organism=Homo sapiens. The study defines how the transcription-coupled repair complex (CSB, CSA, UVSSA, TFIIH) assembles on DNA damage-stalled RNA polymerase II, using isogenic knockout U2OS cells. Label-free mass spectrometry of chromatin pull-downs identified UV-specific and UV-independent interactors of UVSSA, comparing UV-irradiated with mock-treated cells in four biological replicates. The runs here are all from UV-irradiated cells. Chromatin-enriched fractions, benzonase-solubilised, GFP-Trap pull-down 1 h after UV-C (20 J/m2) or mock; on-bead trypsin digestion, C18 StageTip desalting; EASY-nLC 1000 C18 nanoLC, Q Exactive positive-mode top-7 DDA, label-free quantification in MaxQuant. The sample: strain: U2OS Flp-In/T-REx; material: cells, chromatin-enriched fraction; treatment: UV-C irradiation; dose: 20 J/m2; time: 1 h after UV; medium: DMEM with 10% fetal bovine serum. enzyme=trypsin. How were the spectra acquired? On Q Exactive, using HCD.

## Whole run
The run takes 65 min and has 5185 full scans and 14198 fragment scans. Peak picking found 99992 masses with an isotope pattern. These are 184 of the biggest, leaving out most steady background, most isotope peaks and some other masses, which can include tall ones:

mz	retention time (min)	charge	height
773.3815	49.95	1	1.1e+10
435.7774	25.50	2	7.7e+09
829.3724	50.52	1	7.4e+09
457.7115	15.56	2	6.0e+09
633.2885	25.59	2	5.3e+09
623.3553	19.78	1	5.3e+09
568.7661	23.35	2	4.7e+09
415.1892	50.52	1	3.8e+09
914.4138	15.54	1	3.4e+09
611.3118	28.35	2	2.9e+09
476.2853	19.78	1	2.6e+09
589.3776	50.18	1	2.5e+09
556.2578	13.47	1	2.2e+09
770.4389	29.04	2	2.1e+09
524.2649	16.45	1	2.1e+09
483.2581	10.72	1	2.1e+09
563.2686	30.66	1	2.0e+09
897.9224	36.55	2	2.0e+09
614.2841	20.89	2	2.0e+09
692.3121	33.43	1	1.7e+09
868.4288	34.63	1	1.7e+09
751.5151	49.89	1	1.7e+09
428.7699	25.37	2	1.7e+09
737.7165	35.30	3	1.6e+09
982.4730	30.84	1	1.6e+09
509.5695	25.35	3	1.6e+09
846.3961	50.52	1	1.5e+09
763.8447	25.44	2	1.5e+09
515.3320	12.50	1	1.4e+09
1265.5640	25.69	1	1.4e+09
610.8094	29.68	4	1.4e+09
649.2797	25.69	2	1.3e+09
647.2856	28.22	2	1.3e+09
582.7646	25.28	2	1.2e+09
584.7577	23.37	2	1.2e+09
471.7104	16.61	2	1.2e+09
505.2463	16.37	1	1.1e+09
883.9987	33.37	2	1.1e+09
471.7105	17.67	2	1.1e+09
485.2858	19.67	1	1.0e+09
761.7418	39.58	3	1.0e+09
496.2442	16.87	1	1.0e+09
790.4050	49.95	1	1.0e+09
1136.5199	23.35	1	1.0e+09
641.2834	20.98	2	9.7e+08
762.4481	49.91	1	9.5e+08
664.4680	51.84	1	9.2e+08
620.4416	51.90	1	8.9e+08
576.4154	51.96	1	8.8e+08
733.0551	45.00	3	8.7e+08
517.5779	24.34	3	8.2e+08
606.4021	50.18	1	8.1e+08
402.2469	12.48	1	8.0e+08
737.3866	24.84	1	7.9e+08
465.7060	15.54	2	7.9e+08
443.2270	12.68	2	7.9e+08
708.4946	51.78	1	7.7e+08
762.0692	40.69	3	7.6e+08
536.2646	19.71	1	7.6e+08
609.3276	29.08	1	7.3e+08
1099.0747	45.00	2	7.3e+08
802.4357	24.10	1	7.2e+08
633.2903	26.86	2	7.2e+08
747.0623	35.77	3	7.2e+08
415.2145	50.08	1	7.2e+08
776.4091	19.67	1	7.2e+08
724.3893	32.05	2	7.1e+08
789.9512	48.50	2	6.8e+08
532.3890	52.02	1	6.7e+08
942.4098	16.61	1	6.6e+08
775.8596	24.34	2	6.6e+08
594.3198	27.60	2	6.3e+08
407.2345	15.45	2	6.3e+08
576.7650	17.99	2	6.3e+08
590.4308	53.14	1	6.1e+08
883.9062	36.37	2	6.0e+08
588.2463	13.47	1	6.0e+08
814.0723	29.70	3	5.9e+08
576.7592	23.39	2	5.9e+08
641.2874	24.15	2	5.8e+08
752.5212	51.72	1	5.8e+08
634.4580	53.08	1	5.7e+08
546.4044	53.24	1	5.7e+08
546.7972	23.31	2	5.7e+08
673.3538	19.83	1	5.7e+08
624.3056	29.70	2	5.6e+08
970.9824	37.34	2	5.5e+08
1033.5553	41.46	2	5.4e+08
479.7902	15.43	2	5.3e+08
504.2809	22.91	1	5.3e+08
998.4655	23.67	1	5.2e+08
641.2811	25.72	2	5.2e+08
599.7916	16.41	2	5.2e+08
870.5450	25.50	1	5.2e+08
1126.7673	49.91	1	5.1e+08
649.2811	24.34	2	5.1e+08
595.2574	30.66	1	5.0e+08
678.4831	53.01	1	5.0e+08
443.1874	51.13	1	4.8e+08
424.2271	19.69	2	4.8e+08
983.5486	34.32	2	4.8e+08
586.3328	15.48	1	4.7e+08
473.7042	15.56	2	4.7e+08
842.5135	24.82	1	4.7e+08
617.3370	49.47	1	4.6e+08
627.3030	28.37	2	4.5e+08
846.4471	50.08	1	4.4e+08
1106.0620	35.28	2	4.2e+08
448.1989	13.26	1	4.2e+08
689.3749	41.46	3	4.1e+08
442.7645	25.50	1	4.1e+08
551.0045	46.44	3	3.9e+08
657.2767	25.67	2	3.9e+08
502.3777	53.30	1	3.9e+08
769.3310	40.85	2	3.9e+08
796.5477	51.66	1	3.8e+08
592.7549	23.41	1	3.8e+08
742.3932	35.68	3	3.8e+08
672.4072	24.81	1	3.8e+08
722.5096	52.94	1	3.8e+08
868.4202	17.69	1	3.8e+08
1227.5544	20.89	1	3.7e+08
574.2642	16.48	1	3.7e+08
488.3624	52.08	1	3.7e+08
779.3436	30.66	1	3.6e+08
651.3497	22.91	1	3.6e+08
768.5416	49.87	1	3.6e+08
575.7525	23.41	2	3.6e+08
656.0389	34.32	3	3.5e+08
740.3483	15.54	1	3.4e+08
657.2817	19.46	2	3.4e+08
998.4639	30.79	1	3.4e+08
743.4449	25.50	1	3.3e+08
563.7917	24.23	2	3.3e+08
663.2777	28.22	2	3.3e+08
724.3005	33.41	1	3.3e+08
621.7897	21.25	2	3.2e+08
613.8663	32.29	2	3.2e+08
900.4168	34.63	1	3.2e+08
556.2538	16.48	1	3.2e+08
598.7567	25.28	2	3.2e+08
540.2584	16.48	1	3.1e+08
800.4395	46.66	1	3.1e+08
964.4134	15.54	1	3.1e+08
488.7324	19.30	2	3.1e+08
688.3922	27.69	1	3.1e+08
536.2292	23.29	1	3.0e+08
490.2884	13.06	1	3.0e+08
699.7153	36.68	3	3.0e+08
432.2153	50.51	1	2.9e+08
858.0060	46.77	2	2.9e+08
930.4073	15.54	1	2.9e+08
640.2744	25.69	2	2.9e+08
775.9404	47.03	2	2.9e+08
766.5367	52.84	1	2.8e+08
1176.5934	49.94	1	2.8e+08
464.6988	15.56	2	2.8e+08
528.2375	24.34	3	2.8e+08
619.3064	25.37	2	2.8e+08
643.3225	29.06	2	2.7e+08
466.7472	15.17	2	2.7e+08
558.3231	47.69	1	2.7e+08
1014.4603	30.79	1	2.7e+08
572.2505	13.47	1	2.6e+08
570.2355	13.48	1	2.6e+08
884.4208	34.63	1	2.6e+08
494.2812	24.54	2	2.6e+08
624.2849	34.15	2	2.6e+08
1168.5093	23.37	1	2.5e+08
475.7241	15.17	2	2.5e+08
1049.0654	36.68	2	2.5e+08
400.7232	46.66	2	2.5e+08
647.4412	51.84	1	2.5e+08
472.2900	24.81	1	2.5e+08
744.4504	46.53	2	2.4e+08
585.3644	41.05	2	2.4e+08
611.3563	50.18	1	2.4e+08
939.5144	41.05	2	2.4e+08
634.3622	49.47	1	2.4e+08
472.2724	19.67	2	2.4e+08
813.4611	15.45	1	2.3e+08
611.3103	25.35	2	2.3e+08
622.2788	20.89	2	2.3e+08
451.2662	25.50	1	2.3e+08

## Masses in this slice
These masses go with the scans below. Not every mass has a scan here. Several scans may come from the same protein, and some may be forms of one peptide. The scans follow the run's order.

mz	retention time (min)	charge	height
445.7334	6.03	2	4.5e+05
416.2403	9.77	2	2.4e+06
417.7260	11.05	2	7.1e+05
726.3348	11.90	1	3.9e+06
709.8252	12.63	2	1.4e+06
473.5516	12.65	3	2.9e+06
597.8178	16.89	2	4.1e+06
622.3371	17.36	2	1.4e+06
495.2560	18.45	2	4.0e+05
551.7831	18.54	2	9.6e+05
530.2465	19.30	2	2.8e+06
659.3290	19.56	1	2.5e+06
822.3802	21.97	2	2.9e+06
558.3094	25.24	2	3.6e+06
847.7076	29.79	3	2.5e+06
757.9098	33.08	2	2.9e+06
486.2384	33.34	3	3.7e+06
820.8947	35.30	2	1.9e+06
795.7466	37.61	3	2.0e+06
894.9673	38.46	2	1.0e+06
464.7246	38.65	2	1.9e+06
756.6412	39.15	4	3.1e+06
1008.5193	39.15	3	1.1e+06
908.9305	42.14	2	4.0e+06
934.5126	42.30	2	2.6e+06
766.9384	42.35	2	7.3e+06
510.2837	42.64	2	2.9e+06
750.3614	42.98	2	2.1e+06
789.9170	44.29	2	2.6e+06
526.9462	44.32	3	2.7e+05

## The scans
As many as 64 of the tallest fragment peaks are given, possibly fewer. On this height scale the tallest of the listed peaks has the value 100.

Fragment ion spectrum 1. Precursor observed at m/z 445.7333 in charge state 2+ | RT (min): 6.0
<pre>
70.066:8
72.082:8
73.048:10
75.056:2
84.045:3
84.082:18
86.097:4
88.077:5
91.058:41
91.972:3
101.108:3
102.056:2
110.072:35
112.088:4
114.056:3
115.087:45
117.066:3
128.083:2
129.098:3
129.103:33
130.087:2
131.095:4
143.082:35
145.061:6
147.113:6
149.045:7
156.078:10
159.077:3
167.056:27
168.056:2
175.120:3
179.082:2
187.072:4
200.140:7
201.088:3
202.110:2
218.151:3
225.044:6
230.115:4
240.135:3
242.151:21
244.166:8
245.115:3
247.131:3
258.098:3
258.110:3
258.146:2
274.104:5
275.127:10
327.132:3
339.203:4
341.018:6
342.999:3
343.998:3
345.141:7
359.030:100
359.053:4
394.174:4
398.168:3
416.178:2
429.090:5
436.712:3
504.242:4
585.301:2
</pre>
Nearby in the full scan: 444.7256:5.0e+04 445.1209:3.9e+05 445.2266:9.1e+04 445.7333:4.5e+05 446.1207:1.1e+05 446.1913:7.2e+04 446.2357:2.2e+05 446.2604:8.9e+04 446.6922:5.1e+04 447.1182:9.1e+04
Ions assigned: no assignments
Possible sequences: no reliable match

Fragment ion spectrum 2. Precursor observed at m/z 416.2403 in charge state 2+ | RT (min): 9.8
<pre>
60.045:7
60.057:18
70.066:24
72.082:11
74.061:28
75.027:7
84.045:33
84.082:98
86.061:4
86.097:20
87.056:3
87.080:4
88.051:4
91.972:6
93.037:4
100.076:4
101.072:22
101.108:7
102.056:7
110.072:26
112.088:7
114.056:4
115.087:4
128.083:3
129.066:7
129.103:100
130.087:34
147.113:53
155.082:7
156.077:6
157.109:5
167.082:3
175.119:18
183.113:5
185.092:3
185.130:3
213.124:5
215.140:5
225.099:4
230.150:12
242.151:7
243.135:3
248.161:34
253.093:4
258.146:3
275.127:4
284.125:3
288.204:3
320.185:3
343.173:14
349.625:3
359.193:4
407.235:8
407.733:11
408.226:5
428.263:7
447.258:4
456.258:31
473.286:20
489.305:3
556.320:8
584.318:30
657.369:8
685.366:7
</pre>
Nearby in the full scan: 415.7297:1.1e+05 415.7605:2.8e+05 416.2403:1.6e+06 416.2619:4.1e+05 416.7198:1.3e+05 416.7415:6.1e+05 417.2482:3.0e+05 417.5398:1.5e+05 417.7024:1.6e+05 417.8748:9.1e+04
Ions assigned:
* 129.103 = y1-H2O
* 84.082 = immonium K-NH3
* 147.113 = y1
* 248.161 = y2
* 130.087 = y1-NH3
* 84.045 = immonium E-H2O
* 456.258 = b4
* 584.318 = b5
* 74.061 = immonium T
* 101.072 = immonium Q
* 86.097 = immonium L/I
* 343.173 = b3
* 230.150 = y2-H2O
* 407.235 = prec-H2O++
* 556.320 = a5
* 657.369 = a6
* 112.088 = immonium R-NH3
* 685.366 = b6
* 428.263 = a4
* 102.056 = immonium E
* 101.108 = immonium K
* 359.193 = y3-NH3
* 489.305 = y4
Possible sequences:
1) RGELQTK, probability 95%
Source protein: Zinc finger CCCH domain-containing protein 11A (ZC3H11A, O75152)

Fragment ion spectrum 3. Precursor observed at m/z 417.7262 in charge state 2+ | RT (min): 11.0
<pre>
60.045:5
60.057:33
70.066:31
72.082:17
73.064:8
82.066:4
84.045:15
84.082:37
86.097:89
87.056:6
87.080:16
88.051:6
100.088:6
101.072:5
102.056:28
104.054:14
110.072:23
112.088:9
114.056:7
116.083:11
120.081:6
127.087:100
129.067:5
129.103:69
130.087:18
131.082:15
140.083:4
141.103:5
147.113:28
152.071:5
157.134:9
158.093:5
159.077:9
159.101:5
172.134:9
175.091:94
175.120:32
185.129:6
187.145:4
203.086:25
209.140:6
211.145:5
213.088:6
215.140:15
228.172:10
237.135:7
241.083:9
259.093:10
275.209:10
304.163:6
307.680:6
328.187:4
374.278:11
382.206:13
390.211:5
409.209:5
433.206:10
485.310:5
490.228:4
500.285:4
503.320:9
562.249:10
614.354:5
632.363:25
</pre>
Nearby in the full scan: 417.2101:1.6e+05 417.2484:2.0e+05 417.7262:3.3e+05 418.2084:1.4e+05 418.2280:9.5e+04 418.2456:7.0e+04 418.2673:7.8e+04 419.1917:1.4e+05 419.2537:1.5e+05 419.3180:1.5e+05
Ions assigned:
* 175.091 = a2
* 129.103 = y1-H2O
* 84.082 = immonium K-NH3
* 147.113 = y1
* 102.056 = immonium E
* 632.363 = y5
* 203.086 = b2
* 130.087 = y1-NH3
* 72.082 = immonium V
* 84.045 = immonium E-H2O
* 104.054 = immonium M
* 382.206 = y6++
* 374.278 = y3
* 228.172 = y2-H2O
* 503.320 = y4
* 307.680 = y5-H2O++
* 614.354 = y5-H2O
* 409.209 = prec-NH3++
* 485.310 = y4-H2O
Possible sequences:
1) AMEEKVK, probability 98%
Source protein: Protein LEKR1 (LEKR1, Q6ZMV7)

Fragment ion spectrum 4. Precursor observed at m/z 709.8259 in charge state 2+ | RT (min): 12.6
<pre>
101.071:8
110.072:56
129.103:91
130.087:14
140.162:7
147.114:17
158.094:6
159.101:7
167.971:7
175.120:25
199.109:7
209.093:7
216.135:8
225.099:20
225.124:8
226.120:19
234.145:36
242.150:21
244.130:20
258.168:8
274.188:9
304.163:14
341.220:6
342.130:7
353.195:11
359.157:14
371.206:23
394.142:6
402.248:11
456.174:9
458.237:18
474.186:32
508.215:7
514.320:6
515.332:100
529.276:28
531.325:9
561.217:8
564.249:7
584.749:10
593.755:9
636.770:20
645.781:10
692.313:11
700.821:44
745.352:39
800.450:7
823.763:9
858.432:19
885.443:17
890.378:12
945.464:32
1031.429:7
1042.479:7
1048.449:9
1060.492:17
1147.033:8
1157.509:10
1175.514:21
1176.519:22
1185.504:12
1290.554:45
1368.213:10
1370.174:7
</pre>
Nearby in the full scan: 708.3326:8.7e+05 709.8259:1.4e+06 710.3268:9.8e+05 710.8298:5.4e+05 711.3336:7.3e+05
Ions assigned:
* 129.103 = y1-H2O
* 110.072 = immonium H
* 1290.554 = y12
* 700.821 = prec-H2O++
* 745.352 = y7
* 234.145 = y2
* 945.464 = y9
* 474.186 = b4
* 529.276 = y5
* 371.206 = y3
* 1176.519 = y11 13C
* 1175.514 = y11
* 244.130 = b2
* 225.099 = internal SH
* 636.770 = b12++
* 226.120 = b2-H2O
* 858.432 = y8
* 458.237 = y4
* 147.114 = y1
* 1060.492 = y10
* 130.087 = y1-NH3
* 359.157 = b3
* 890.378 = b8
* 1185.504 = b11
* 353.195 = y3-H2O
* 1157.509 = y11-H2O
* 645.781 = y12++
* 584.749 = b11-NH3++
* 1048.449 = b10
* 456.174 = b4-H2O
* 561.217 = b5
* 216.135 = a2
* 342.130 = b3-NH3
* 1042.479 = y10-H2O
* 1031.429 = b10-NH3
Possible sequences:
1) KDDDSLSEASHSK, probability 99%
Source protein: Zinc finger protein 740 (ZNF740, Q8NDX6)

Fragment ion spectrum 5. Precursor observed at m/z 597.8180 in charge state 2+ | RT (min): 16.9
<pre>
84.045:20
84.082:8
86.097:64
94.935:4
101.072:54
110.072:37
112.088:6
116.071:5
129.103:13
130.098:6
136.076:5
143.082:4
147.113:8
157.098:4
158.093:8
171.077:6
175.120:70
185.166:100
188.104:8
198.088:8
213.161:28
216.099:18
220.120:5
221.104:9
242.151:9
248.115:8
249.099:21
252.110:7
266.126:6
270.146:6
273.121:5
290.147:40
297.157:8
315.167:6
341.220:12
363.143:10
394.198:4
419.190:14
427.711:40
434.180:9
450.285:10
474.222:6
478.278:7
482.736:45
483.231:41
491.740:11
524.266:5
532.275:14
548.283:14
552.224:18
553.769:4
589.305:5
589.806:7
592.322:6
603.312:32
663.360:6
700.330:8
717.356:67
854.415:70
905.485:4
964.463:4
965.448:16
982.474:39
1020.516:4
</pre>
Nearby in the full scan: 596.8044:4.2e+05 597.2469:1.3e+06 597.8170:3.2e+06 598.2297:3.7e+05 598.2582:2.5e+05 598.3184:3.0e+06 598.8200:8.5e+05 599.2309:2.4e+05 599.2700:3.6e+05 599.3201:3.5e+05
Ions assigned:
* 185.166 = a2
* 175.120 = y1
* 854.415 = y7
* 717.356 = y6
* 86.097 = immonium L/I
* 101.072 = immonium Q
* 482.736 = y8-H2O++
* 483.231 = y8-NH3++
* 290.147 = y2
* 427.711 = y7++
* 982.474 = y8
* 110.072 = immonium H
* 603.312 = y5
* 213.161 = b2
* 84.045 = immonium E-H2O
* 965.448 = y8-NH3
* 419.190 = y3
* 548.283 = y9++
* 532.275 = y4
* 341.220 = b3
* 491.740 = y8++
* 450.285 = a4
* 242.151 = internal IQ
* 700.330 = y6-NH3
* 158.093 = y1-NH3
* 252.110 = internal HN
* 478.278 = b4
* 589.806 = prec-NH3++ 13C
* 592.322 = b5
* 663.360 = b6
* 112.088 = immonium R-NH3
* 266.126 = internal QH
* 273.121 = y2-NH3
* 589.305 = prec-NH3++
* 905.485 = b8
* 1020.516 = b9
* 964.463 = y8-H2O
Possible sequences:
1) VIQHNALEDR, probability 99%
Source protein: Dynamin-like GTPase OPA1, mitochondrial (OPA1, O60313)

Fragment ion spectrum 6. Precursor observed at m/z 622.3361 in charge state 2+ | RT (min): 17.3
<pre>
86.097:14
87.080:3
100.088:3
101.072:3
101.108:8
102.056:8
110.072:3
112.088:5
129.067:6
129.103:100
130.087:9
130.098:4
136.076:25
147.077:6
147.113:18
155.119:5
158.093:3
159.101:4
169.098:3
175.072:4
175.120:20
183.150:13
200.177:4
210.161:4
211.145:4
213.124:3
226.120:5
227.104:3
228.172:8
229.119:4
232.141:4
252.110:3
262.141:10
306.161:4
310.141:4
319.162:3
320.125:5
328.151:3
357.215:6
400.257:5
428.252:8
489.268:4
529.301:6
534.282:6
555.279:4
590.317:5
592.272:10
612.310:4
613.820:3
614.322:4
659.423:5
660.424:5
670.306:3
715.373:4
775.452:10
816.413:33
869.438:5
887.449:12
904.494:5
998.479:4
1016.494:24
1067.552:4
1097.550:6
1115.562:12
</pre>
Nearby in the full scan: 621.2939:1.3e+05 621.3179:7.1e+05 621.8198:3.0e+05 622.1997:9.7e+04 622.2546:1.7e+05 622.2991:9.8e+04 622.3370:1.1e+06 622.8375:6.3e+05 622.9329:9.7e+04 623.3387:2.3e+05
Ions assigned:
* 129.103 = y1-H2O
* 816.413 = y7
* 1016.494 = y9
* 147.113 = y1
* 86.097 = immonium L/I
* 1115.562 = y10
* 887.449 = y8
* 262.141 = y2
* 130.087 = y1-NH3
* 428.252 = b4
* 102.056 = immonium E
* 101.108 = a1
* 228.172 = b2
* 357.215 = b3
* 1097.550 = b10
* 590.317 = y5
* 869.438 = b8
* 400.257 = a4
* 998.479 = y9-H2O
* 210.161 = b2-H2O
* 211.145 = b2-NH3
* 489.268 = y4
* 555.279 = internal PETNI
* 614.322 = prec-NH3++ 13C
* 310.141 = internal PET-H2O
* 200.177 = a2
* 670.306 = internal PETNID
* 319.162 = b6-NH3++
* 328.151 = internal PET
* 613.820 = prec-NH3++
Possible sequences:
1) KVEAPETNIDK, probability 99%
Source protein: Zinc finger CCCH domain-containing protein 11A (ZC3H11A, O75152)

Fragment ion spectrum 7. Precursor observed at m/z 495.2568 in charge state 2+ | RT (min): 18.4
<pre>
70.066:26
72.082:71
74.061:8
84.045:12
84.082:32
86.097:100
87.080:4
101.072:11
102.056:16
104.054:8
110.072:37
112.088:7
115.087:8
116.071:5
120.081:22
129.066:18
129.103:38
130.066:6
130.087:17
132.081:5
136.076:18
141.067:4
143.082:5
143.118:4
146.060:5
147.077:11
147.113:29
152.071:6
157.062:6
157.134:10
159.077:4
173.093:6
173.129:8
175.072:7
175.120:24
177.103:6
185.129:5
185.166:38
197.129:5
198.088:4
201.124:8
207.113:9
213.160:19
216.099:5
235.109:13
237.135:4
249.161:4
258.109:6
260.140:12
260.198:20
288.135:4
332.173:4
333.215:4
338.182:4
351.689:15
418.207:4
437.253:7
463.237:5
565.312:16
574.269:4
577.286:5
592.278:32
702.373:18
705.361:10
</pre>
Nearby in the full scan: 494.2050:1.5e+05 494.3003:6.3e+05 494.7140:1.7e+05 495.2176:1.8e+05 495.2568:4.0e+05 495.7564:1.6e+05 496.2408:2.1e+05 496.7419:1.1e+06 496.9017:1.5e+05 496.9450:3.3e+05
Ions assigned:
* 72.082 = immonium V
* 110.072 = immonium H
* 175.120 = y1
* 702.373 = y5
* 136.076 = immonium Y
* 565.312 = y4
* 351.689 = y5++
* 84.045 = immonium Q-NH3
* 260.140 = a2
* 101.072 = immonium Q
* 74.061 = a1
* 112.088 = immonium R-NH3
* 437.253 = y3
* 338.182 = y2
* 288.135 = b2
Possible sequences:
1) TWHQVYR, probability 80%
Source protein: Dynamin-like GTPase OPA1, mitochondrial (OPA1, O60313), if the peptide is right

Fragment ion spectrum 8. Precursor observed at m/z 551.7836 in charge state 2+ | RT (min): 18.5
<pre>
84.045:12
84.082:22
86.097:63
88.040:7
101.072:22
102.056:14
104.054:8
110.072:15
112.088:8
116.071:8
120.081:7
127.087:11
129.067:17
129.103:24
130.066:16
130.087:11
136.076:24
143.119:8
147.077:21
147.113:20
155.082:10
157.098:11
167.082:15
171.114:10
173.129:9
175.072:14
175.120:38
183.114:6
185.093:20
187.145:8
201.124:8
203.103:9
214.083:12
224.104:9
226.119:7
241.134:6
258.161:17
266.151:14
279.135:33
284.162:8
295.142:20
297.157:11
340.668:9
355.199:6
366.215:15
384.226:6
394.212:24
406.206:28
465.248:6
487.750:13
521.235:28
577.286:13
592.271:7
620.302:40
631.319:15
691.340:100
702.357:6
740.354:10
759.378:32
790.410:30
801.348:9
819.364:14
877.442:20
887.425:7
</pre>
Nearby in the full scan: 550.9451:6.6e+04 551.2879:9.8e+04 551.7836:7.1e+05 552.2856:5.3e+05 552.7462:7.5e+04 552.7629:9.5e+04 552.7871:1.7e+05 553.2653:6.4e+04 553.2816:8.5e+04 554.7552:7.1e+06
Ions assigned:
* 691.340 = y7
* 620.302 = y6
* 175.120 = y1
* 790.410 = y8
* 521.235 = y5
* 406.206 = y4
* 394.212 = b5-H2O
* 101.072 = a2
* 295.142 = b4-H2O
* 877.442 = y9
* 129.067 = b2
* 266.151 = internal PSV-H2O
* 487.750 = y10++
* 112.088 = immonium R-NH3
* 284.162 = internal PSV
* 226.119 = b3
* 88.040 = immonium D
* 355.199 = internal PSVA
* 465.248 = b6-H2O
Possible sequences:
1) AGPSVAVDSSGR, probability 99%
Source protein: Plakophilin-2 (PKP2, Q99959)

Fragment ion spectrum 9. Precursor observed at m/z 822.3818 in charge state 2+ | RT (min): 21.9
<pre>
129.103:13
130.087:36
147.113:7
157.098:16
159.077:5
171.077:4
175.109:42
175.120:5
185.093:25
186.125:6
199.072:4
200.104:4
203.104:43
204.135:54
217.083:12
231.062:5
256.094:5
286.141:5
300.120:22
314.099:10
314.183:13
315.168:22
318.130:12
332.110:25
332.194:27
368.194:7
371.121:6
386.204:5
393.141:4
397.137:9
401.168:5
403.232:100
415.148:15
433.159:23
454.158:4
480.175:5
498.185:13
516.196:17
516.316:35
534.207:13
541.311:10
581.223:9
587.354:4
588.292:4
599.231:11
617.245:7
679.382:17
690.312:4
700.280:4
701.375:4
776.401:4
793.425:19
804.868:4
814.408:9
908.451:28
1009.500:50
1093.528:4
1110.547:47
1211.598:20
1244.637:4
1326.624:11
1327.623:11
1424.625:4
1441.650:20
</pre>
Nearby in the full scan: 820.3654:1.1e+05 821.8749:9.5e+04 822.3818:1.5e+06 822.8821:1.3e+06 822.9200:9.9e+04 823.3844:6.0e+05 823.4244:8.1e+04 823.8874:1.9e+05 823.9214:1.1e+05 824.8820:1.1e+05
Ions assigned:
* 403.232 = y4
* 204.135 = y2
* 1009.500 = y9
* 1110.547 = y10
* 203.104 = b2
* 175.109 = a2
* 130.087 = y1-NH3
* 516.316 = y5
* 908.451 = y8
* 332.194 = y3
* 185.093 = b2-H2O
* 332.110 = internal TDD
* 433.159 = b4
* 315.168 = y3-NH3
* 300.120 = b3-H2O
* 1211.598 = y11
* 1441.650 = y13
* 793.425 = y7
* 516.196 = b5-H2O
* 679.382 = y6
* 415.148 = b4-H2O
* 534.207 = b5
* 314.183 = y3-H2O
* 129.103 = y1-H2O
* 318.130 = b3
* 217.083 = internal TD
* 1327.623 = y12 13C
* 1326.624 = y12
* 314.099 = internal TDD-H2O
* 147.113 = y1
* 617.245 = b6-H2O
* 186.125 = y2-H2O
* 386.204 = y4-NH3
* 231.062 = internal DD
* 1093.528 = y10-NH3
* 393.141 = internal DNY
* 1424.625 = y13-NH3
* 199.072 = internal TD-H2O
* 200.104 = internal AQ
* 776.401 = y7-NH3
Possible sequences:
1) TTDDTTTDNYIAQGK, probability 99%
Source protein: tRNA (guanine(27)-N(2))-dimethyltransferase (TRMT1L, Q7Z2T5)

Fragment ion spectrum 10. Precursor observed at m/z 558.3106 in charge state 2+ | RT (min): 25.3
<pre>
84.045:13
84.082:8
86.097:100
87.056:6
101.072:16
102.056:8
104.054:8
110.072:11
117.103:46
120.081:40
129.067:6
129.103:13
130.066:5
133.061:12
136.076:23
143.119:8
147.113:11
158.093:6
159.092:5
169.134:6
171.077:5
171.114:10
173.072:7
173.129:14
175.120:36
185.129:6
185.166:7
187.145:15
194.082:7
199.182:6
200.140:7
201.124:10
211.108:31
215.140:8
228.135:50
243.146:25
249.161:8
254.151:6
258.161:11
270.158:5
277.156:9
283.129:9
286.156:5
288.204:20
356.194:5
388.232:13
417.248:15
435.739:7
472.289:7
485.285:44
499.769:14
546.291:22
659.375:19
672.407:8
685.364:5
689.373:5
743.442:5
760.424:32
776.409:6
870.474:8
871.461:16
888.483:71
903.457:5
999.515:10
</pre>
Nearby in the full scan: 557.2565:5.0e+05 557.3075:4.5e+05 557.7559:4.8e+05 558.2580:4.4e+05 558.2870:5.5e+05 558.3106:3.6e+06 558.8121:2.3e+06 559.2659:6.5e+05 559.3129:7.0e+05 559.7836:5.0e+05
Ions assigned:
* 86.097 = immonium L/I
* 888.483 = y7
* 228.135 = b2
* 175.120 = y1
* 760.424 = y6
* 211.108 = b2-NH3
* 546.291 = y4
* 288.204 = y2
* 659.375 = y5
* 101.072 = immonium Q
* 871.461 = y7-NH3
* 187.145 = internal TL-CO
* 417.248 = y3
* 499.769 = y8-H2O++
* 84.045 = immonium E-H2O
* 999.515 = y8-NH3
* 102.056 = immonium E
* 870.474 = y7-H2O
* 215.140 = internal TL
* 435.739 = y7-H2O++
* 200.140 = a2
* 158.093 = y1-NH3
* 356.194 = b3
Possible sequences:
1) VQQTLEELR, probability 99%
Source protein: S1 RNA-binding domain-containing protein 1 (SRBD1, Q8N5C6)

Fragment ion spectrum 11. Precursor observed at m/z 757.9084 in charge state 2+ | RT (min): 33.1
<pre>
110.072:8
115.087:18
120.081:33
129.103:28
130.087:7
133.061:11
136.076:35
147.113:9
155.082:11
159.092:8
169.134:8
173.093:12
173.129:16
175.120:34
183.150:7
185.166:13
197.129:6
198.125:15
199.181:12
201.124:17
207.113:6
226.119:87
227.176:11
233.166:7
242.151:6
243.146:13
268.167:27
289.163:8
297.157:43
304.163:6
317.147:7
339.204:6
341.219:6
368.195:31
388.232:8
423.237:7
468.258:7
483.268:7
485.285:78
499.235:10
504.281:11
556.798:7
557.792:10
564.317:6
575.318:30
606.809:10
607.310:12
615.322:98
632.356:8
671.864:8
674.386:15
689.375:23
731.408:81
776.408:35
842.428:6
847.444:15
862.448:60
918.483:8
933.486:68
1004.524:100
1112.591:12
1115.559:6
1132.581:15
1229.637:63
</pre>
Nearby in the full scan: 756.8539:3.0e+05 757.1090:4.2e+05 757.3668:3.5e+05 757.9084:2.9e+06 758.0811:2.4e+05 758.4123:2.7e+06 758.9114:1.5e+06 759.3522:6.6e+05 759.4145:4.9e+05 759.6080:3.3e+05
Ions assigned:
* 1004.524 = y10
* 615.322 = y12++
* 226.119 = internal PQ
* 731.408 = y7
* 933.486 = y9
* 1229.637 = y12
* 862.448 = y8
* 297.157 = internal PQA
* 175.120 = y1
* 368.195 = internal PQAA
* 575.318 = y5
* 268.167 = b3-H2O
* 201.124 = internal TV
* 173.129 = internal TV-CO
* 1132.581 = y11
* 198.125 = internal PQ-CO
* 674.386 = y6
* 173.093 = b2
* 1112.591 = b12
* 607.310 = y12-NH3++ 13C
* 504.281 = y4
* 155.082 = b2-H2O
* 606.809 = y12-NH3++
* 499.235 = internal PQAAM
* 557.792 = y11-H2O++
* 671.864 = y13++
* 564.317 = b6-H2O
* 1115.559 = y11-NH3
* 339.204 = internal LPQ
* 304.163 = y2
Possible sequences:
1) ATLPQAAMGVATVER, probability 99%
Source protein: Kelch domain-containing protein 8B (KLHDC8B, Q8IXV7)

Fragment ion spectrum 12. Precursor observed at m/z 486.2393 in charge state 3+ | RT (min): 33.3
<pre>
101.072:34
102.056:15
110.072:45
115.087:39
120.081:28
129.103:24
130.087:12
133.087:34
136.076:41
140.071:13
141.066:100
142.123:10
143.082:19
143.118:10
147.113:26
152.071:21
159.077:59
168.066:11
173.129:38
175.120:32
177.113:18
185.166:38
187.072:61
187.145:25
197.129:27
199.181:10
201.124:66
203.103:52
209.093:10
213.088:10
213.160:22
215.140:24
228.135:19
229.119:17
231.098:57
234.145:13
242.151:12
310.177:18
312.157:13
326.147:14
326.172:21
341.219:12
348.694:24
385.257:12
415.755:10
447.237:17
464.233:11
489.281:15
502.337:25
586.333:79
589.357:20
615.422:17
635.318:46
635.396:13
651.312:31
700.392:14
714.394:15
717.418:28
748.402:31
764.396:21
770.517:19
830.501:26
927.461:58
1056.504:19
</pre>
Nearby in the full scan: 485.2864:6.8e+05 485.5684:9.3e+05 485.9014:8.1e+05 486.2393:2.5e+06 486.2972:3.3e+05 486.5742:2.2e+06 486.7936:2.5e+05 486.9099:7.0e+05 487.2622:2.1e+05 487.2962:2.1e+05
Ions assigned: no assignments
Possible sequences: none found

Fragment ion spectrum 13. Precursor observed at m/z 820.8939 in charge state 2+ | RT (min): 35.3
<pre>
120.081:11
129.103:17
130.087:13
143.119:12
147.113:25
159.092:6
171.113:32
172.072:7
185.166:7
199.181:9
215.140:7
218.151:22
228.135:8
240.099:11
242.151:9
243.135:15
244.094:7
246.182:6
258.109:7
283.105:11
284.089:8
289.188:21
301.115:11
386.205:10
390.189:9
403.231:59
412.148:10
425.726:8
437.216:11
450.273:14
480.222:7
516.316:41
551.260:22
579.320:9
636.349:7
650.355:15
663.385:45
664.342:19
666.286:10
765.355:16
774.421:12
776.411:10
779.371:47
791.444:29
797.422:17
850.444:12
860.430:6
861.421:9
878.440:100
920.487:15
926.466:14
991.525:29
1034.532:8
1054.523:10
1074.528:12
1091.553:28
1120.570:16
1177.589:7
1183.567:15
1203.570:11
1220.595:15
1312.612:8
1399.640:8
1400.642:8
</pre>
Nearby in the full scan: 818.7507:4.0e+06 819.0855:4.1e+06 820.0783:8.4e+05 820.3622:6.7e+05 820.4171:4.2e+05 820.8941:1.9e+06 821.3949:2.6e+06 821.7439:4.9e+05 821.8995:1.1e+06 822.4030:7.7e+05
Ions assigned:
* 171.113 = b2
* 147.113 = y1
* 129.103 = y1-H2O
* 797.422 = y7
* 1183.567 = y10
* 650.355 = y6
* 450.273 = y4
* 926.466 = y8
* 130.087 = y1-NH3
* 143.119 = a2
* 240.099 = internal AEG-H2O
* 120.081 = immonium F
* 1054.523 = y9
* 242.151 = b3
* 579.320 = y5
* 1400.642 = y12 13C
* 1312.612 = y11
* 1399.640 = y12
* 258.109 = internal AEG
* 246.182 = y2
Possible sequences:
1) VAASEEQEFAEGFVK, probability 90%
Source protein: Transcription factor JunD (JUND, P17535)

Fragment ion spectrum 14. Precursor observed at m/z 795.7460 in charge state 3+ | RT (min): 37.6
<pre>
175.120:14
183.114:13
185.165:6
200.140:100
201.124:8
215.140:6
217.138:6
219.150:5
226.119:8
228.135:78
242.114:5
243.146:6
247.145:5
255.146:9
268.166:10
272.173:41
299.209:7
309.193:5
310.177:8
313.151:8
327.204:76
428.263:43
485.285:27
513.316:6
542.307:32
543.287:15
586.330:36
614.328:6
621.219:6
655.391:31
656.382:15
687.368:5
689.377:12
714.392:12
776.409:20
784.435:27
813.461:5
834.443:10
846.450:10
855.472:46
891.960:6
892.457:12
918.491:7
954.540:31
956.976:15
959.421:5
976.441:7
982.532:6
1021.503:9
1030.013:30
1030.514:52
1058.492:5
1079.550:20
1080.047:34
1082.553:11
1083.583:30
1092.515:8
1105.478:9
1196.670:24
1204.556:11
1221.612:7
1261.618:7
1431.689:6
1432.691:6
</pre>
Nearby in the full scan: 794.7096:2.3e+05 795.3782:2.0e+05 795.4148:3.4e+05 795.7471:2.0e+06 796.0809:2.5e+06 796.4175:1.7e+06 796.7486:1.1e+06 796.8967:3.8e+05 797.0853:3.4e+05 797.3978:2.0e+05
Ions assigned:
* 200.140 = a2
* 228.135 = b2
* 327.204 = b3
* 1030.514 = y18++ 13C
* 855.472 = y8
* 428.263 = y4
* 272.173 = y2
* 1080.047 = y19++ 13C
* 542.307 = y5
* 655.391 = y6
* 954.540 = y9
* 1030.013 = y18++
* 1083.583 = y10
* 784.435 = y7
* 1196.670 = y11
* 1079.550 = y19++
* 175.120 = y1
* 892.457 = y16++ 13C
* 834.443 = y15++
* 255.146 = y2-NH3
* 1021.503 = y18-NH3++
* 310.177 = b3-NH3
* 299.209 = a3
* 243.146 = internal NK
* 891.960 = y16++
* 1432.691 = b12 13C
* 1431.689 = b12
* 247.145 = internal VF
* 309.193 = b3-H2O
* 219.150 = internal VF-CO
Possible sequences:
1) NLVFEDNDNKLEVAELNGVPR, probability 99%
Source protein: Plakophilin-2 (PKP2, Q99959)

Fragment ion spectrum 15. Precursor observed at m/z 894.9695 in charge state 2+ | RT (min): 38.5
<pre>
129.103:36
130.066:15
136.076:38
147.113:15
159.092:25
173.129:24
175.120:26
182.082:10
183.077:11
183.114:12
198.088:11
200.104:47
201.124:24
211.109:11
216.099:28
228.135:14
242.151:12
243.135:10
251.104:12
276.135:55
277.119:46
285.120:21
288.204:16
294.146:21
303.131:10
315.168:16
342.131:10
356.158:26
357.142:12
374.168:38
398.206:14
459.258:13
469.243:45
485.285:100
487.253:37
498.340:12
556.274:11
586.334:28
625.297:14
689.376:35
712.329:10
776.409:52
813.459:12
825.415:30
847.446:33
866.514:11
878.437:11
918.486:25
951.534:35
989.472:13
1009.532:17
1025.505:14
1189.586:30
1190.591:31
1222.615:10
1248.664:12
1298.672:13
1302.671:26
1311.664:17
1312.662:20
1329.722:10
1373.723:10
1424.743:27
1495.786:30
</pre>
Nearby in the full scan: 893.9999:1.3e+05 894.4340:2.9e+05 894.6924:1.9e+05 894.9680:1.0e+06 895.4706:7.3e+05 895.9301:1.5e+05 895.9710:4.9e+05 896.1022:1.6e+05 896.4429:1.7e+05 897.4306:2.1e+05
Ions assigned:
* 276.135 = y2-H2O
* 277.119 = y2-NH3
* 469.243 = b5-H2O
* 374.168 = internal SNTA
* 487.253 = b5
* 1190.591 = y11 13C
* 1495.786 = b15
* 1189.586 = y11
* 1424.743 = b14
* 1302.671 = y12
* 201.124 = b2
* 173.129 = a2
* 294.146 = y2
* 285.120 = internal SNT-H2O
* 1312.662 = b13 13C
* 1311.664 = b13
* 315.168 = b3
* 398.206 = b4-H2O
* 989.472 = y9
* 459.258 = a5
* 183.114 = b2-H2O
* 1373.723 = y13
* 303.131 = internal SNT
* 1222.615 = b12-H2O
Possible sequences:
1) ISNTAISISDHTALAQF, probability 99%
Source protein: Trifunctional purine biosynthetic protein adenosine-3 (GART, P22102)

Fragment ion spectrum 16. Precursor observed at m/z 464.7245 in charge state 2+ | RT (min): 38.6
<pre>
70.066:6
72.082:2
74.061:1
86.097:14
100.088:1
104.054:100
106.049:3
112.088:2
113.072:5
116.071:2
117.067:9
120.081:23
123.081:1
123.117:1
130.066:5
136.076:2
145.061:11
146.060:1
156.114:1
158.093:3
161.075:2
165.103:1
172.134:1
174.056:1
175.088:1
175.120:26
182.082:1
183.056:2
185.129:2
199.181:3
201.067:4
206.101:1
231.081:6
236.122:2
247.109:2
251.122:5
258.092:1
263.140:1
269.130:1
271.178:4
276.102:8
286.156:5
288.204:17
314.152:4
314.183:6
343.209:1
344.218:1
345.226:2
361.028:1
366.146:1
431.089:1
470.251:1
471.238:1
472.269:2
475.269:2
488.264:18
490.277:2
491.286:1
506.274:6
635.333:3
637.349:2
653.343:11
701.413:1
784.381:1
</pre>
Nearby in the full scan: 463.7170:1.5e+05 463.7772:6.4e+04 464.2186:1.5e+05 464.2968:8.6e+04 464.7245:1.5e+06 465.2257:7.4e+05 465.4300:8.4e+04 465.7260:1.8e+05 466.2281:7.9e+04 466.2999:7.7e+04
Ions assigned:
* 104.054 = immonium M
* 175.120 = y1
* 120.081 = immonium F
* 488.264 = y3-H2O
* 288.204 = y2
* 86.097 = immonium L/I
* 653.343 = y4
* 145.061 = b2
* 117.067 = a2
* 276.102 = b3
* 506.274 = y3
* 271.178 = y2-NH3
* 635.333 = y4-H2O
* 158.093 = y1-NH3
* 112.088 = immonium R-NH3
* 784.381 = y5
* 258.092 = b3-H2O
* 366.146 = internal FW[+31.9898]
Possible sequences:
1) SGMFW[+31.9898]LR, probability 90%
Source protein: Cytochrome b-c1 complex subunit 1, mitochondrial (UQCRC1, P31930)

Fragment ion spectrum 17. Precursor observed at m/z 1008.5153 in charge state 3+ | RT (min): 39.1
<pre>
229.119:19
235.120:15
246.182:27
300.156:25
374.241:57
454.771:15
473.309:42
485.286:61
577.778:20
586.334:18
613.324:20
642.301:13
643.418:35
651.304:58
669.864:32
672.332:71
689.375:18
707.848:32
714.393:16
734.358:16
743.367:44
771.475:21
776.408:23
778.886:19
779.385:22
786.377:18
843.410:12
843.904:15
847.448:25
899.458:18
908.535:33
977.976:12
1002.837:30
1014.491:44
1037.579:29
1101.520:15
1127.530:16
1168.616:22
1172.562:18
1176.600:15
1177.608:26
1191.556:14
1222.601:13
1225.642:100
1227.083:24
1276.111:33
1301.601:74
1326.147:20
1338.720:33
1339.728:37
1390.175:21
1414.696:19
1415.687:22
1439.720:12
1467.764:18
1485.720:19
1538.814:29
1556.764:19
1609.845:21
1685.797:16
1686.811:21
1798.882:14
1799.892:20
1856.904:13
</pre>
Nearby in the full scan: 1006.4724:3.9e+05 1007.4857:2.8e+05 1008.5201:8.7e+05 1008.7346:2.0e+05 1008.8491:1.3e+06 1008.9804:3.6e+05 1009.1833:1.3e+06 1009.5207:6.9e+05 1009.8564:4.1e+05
Ions assigned:
* 1225.642 = y12
* 1301.601 = b13
* 672.332 = b6
* 651.304 = b13++
* 374.241 = y4
* 743.367 = b15++
* 1014.491 = b10
* 473.309 = y5
* 1339.728 = y13 13C
* 643.418 = y7
* 1338.720 = y13
* 908.535 = y9
* 1276.111 = b25++
* 669.864 = y13++
* 707.848 = b14++
* 1002.837 = prec-NH3+++
* 1538.814 = y15
* 1037.579 = y10
* 246.182 = y2
* 300.156 = internal ELG
* 779.385 = b16++ 13C
* 1168.616 = y11
* 1686.811 = b17 13C
* 771.475 = y8
* 1609.845 = y16
* 613.324 = y12++
* 577.778 = b12-H2O++
* 1799.892 = b18 13C
* 1556.764 = b16
* 1485.720 = b15
* 229.119 = internal LD
* 778.886 = b16++
* 1414.696 = b14
* 1172.562 = b12
* 1467.764 = y14
* 786.377 = b8
* 899.458 = b9
* 734.358 = b15-H2O++
* 1685.797 = b17
* 1101.520 = b11
* 1176.600 = y24++
* 454.771 = y9++
* 1798.882 = b18
* 642.301 = b13-H2O++
* 843.410 = b17++
Possible sequences:
1) RLEASDGGLDSAELAAELGMEHQAVVGAVK, probability 99%
Source protein: Phenylalanine--tRNA ligase alpha subunit (FARSA, Q9Y285)

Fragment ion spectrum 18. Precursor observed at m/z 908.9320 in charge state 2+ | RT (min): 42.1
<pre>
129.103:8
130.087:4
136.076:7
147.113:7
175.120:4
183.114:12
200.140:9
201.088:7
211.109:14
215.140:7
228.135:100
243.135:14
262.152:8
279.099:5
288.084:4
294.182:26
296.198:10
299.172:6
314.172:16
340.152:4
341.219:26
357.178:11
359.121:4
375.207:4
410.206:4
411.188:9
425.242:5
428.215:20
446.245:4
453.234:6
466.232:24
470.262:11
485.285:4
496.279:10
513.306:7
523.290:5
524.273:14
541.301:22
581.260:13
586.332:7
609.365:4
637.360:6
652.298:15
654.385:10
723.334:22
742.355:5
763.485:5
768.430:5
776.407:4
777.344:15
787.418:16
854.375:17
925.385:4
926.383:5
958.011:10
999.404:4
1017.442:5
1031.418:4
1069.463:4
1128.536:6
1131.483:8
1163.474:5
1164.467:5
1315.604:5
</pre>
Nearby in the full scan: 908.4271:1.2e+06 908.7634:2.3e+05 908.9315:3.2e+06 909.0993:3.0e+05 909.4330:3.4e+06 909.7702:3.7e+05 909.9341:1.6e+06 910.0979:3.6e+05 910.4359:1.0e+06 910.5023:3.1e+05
Ions assigned: no assignments
Possible sequences: no reliable match

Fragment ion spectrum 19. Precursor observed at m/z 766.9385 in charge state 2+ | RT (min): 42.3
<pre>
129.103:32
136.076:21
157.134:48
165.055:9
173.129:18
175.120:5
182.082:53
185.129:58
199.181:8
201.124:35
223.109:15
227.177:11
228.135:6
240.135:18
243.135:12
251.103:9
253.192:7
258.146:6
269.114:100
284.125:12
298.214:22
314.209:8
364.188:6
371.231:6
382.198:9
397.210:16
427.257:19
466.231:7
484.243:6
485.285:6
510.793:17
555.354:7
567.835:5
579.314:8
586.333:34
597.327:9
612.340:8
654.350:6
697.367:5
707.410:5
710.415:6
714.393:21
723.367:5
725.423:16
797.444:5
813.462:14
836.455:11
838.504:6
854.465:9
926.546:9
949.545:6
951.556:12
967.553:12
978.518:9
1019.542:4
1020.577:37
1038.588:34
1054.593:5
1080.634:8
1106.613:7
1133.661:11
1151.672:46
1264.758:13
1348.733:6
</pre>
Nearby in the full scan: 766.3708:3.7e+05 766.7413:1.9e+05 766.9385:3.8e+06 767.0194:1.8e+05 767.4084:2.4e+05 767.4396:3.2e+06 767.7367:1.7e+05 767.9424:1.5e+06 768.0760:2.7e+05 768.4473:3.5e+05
Ions assigned:
* 269.114 = y2
* 185.129 = b2
* 182.082 = y1
* 157.134 = a2
* 1151.672 = b11
* 1020.577 = b10-H2O
* 201.124 = internal LS
* 1038.588 = b10
* 298.214 = b3
* 136.076 = immonium Y
* 427.257 = b4
* 173.129 = internal LS-CO
* 240.135 = internal EK-H2O
* 510.793 = b10-H2O++
* 397.210 = internal PGEL
* 1264.758 = b12
* 243.135 = internal LE
* 284.125 = internal PGE
* 951.556 = b9
* 1133.661 = b11-H2O
* 227.177 = internal LL
* 382.198 = y3
* 251.103 = y2-H2O
* 597.327 = internal PGELSL
* 978.518 = y9
* 314.209 = internal LSL
* 199.181 = internal LL-CO
* 555.354 = b5
* 1106.613 = y10
* 258.146 = internal EK
* 371.231 = internal LEK
* 364.188 = y3-H2O
* 484.243 = internal PGELS
* 1348.733 = y12
Possible sequences:
1) ALLEKPGELSLLSY, probability 99%
Source protein: S1 RNA-binding domain-containing protein 1 (SRBD1, Q8N5C6)

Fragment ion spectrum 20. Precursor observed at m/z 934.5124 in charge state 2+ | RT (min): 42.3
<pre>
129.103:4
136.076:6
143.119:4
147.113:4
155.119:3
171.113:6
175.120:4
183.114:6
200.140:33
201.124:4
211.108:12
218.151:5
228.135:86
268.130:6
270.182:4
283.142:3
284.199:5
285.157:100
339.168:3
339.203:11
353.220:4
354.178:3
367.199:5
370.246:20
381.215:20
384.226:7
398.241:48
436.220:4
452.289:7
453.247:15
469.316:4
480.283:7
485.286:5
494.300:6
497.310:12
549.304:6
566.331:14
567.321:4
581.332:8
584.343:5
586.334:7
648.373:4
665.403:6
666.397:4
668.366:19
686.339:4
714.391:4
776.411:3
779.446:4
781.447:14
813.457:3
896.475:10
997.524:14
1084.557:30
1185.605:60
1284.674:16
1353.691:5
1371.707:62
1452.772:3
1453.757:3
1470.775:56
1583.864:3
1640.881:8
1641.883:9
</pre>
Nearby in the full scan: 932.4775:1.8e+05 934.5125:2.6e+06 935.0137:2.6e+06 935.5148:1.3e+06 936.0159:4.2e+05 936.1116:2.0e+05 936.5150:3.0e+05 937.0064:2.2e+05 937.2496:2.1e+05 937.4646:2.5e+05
Ions assigned:
* 285.157 = b3
* 228.135 = b2
* 1371.707 = y13
* 1185.605 = y11
* 1470.775 = y14
* 398.241 = b4
* 200.140 = a2
* 1084.557 = y10
* 370.246 = a4
* 381.215 = y3
* 668.366 = y6
* 1284.674 = y12
* 566.331 = b6-H2O
* 997.524 = y9
* 781.447 = y7
* 497.310 = b5
* 211.108 = b2-NH3
* 896.475 = y8
* 1641.883 = y16 13C
* 581.332 = y5
* 1640.881 = y16
* 480.283 = b5-NH3
* 665.403 = b7-H2O
* 136.076 = immonium Y
* 494.300 = y4
* 268.130 = b3-NH3
* 171.113 = internal LG
* 284.199 = internal LGI
* 584.343 = b6
* 218.151 = y2
* 1353.691 = y13-H2O
* 270.182 = internal GIV
* 469.316 = a5
* 129.103 = y1-H2O
* 201.124 = y2-NH3
* 147.113 = y1
* 567.321 = b6-NH3
* 143.119 = internal LG-CO
* 1453.757 = y14-NH3
* 1583.864 = y15
* 1452.772 = y14-H2O
Possible sequences:
1) NLGIVSVTSTDISSLYAK, probability 99%
Source protein: tRNA (guanine(27)-N(2))-dimethyltransferase (TRMT1L, Q7Z2T5)

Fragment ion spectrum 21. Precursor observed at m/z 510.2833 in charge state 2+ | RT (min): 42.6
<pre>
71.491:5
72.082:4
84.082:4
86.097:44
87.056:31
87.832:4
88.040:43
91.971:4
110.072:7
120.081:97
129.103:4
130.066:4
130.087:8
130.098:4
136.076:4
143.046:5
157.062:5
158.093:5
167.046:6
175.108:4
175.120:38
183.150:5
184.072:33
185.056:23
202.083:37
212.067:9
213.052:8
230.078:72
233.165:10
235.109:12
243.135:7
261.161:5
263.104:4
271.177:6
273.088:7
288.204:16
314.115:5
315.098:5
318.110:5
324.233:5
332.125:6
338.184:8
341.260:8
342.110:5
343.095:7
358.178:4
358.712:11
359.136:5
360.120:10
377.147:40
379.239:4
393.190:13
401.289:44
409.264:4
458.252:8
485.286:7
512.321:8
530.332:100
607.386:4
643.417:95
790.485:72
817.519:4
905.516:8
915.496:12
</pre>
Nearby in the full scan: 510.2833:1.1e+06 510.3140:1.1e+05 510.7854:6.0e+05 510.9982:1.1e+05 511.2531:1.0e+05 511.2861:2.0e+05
Ions assigned:
* 530.332 = y4
* 120.081 = immonium F
* 643.417 = y5
* 230.078 = b2
* 790.485 = y6
* 86.097 = immonium L/I
* 401.289 = y3
* 88.040 = immonium D
* 377.147 = b3
* 175.120 = y1
* 202.083 = a2
* 87.056 = a1
* 288.204 = y2
* 235.109 = internal DF-CO
* 360.120 = b3-NH3
* 233.165 = internal FL-CO
* 212.067 = b2-H2O
* 512.321 = y4-H2O
* 905.516 = y7
* 213.052 = b2-NH3
* 243.135 = internal LE
* 271.177 = y2-NH3
* 261.161 = internal FL
* 158.093 = y1-NH3
* 359.136 = b3-H2O
* 263.104 = internal DF
Possible sequences:
1) NDFLELLR, probability 99%
Source protein: DNA/RNA-binding protein KIN17 (KIN, O60870)

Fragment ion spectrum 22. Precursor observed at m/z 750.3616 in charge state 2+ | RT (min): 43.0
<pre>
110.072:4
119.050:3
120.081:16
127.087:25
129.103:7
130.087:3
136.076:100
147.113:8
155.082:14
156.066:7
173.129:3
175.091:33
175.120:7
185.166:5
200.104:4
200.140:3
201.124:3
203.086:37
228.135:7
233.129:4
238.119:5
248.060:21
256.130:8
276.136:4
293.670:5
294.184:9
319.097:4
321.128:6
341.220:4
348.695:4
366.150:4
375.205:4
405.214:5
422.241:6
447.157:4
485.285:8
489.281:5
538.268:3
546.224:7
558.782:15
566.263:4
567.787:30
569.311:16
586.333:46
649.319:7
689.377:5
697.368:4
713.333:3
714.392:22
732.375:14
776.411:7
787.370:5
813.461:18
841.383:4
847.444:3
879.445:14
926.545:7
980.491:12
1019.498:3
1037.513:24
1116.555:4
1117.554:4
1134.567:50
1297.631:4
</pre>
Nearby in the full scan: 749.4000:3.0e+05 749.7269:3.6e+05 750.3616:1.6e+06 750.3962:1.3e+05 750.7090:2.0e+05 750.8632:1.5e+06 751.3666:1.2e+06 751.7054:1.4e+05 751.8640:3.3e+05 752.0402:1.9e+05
Ions assigned:
* 136.076 = immonium Y
* 1134.567 = y9
* 203.086 = b2
* 175.091 = a2
* 567.787 = y9++
* 127.087 = internal PG-CO
* 1037.513 = y8
* 120.081 = immonium F
* 569.311 = y4
* 558.782 = y9-H2O++
* 155.082 = internal PG
* 879.445 = y6
* 732.375 = y5
* 980.491 = y7
* 294.184 = y2
* 147.113 = y1
* 256.130 = internal PGT
* 649.319 = y10++
* 129.103 = y1-H2O
* 422.241 = y3
* 238.119 = internal PGT-H2O
* 405.214 = y3-NH3
* 366.150 = b3
* 566.263 = internal PGTFY
* 1117.554 = y9-H2O 13C
* 1297.631 = y10
* 1116.555 = y9-H2O
* 276.136 = internal FQ
* 713.333 = internal PGTFYF
* 1019.498 = y8-H2O
* 130.087 = y1-NH3
Possible sequences:
1) AMYPGTFYFQFK, probability 99%
Source protein: DNA dC->dU-editing enzyme APOBEC-3C (APOBEC3C, Q9NRW3)

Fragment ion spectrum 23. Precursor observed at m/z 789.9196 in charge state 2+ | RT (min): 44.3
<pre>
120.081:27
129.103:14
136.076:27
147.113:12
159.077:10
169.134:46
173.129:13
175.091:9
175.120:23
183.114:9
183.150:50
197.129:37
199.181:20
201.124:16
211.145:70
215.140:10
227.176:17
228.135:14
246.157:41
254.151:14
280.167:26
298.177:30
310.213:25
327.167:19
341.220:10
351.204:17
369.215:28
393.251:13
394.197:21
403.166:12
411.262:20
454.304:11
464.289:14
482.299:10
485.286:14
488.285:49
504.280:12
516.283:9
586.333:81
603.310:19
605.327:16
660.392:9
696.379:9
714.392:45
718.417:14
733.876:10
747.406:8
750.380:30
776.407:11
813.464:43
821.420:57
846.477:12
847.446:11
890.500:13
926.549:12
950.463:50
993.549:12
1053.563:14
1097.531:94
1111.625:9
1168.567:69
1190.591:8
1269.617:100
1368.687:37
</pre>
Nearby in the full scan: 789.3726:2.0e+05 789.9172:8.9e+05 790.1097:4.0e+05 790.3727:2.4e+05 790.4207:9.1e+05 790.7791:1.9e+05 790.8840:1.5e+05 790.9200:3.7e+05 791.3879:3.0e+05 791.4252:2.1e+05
Ions assigned:
* 1269.617 = y11
* 1097.531 = y9
* 211.145 = b2
* 1168.567 = y10
* 821.420 = y7
* 950.463 = y8
* 183.150 = a2
* 488.285 = y4
* 169.134 = internal PV-CO
* 246.157 = y2
* 197.129 = internal PV
* 1368.687 = y12
* 750.380 = y6
* 298.177 = internal PVT
* 369.215 = internal PVTA
* 120.081 = immonium F
* 280.167 = internal PVT-H2O
* 310.213 = b3
* 175.120 = y1
* 411.262 = b4
* 603.310 = y5
* 201.124 = internal VT
* 464.289 = b5-H2O
* 173.129 = internal VT-CO
* 393.251 = b4-H2O
* 454.304 = a5
* 482.299 = b5
* 516.283 = internal PVTAF
* 183.114 = internal VT-H2O
Possible sequences:
1) LPVTAFEAFDLEAR, probability 99%
Source protein: Kelch domain-containing protein 8B (KLHDC8B, Q8IXV7)

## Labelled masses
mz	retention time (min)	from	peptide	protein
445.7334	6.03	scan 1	unknown	-
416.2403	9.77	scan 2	RGELQTK	ZC3H11A
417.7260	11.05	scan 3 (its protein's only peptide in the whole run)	AMEEKVK	LEKR1 (rests on one peptide)
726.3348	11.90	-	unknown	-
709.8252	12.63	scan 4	KDDDSLSEASHSK	ZNF740
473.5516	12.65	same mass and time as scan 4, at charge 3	KDDDSLSEASHSK	ZNF740
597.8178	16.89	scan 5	VIQHNALEDR	OPA1
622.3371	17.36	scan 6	KVEAPETNIDK	ZC3H11A
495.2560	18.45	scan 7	TWHQVYR (uncertain)	OPA1, if the peptide is right
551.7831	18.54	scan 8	AGPSVAVDSSGR	PKP2
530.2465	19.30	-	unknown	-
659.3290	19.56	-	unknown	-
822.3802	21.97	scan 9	TTDDTTTDNYIAQGK	TRMT1L
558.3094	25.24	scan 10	VQQTLEELR	SRBD1
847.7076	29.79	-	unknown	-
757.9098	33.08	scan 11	ATLPQAAMGVATVER	KLHDC8B
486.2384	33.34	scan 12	unknown	-
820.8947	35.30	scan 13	VAASEEQEFAEGFVK	JUND
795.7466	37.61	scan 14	NLVFEDNDNKLEVAELNGVPR	PKP2
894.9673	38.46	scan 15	ISNTAISISDHTALAQF	GART
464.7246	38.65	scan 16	SGMFW[+31.9898]LR	UQCRC1
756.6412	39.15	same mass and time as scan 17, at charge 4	RLEASDGGLDSAELAAELGMEHQAVVGAVK	FARSA
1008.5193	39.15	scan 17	RLEASDGGLDSAELAAELGMEHQAVVGAVK	FARSA
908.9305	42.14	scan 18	unknown	-
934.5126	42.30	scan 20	NLGIVSVTSTDISSLYAK	TRMT1L
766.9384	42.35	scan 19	ALLEKPGELSLLSY	SRBD1
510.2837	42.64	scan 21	NDFLELLR	KIN
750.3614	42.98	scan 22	AMYPGTFYFQFK	APOBEC3C
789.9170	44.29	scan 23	LPVTAFEAFDLEAR	KLHDC8B
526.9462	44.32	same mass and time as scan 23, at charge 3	LPVTAFEAFDLEAR	KLHDC8B

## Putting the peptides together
- Scans 2 and 6: 2 peptides of Zinc finger CCCH domain-containing protein 11A (ZC3H11A, O75152). These scans cover residues 310-320 and 373-379 of its 810 residues.
- Scans 8 and 14: 2 peptides of Plakophilin-2 (PKP2, Q99959). These scans cover residues 304-315 and 421-441 of its 881 residues.
- Scans 9 and 20: 2 peptides of tRNA (guanine(27)-N(2))-dimethyltransferase (TRMT1L, Q7Z2T5). These scans cover residues 391-408 and 595-609 of its 733 residues.
- Scans 10 and 19: 2 peptides of S1 RNA-binding domain-containing protein 1 (SRBD1, Q8N5C6). These scans cover residues 264-272 and 338-351 of its 995 residues.
- Scans 11 and 23: 2 peptides of Kelch domain-containing protein 8B (KLHDC8B, Q8IXV7). These scans cover residues 111-125 and 187-200 of its 354 residues.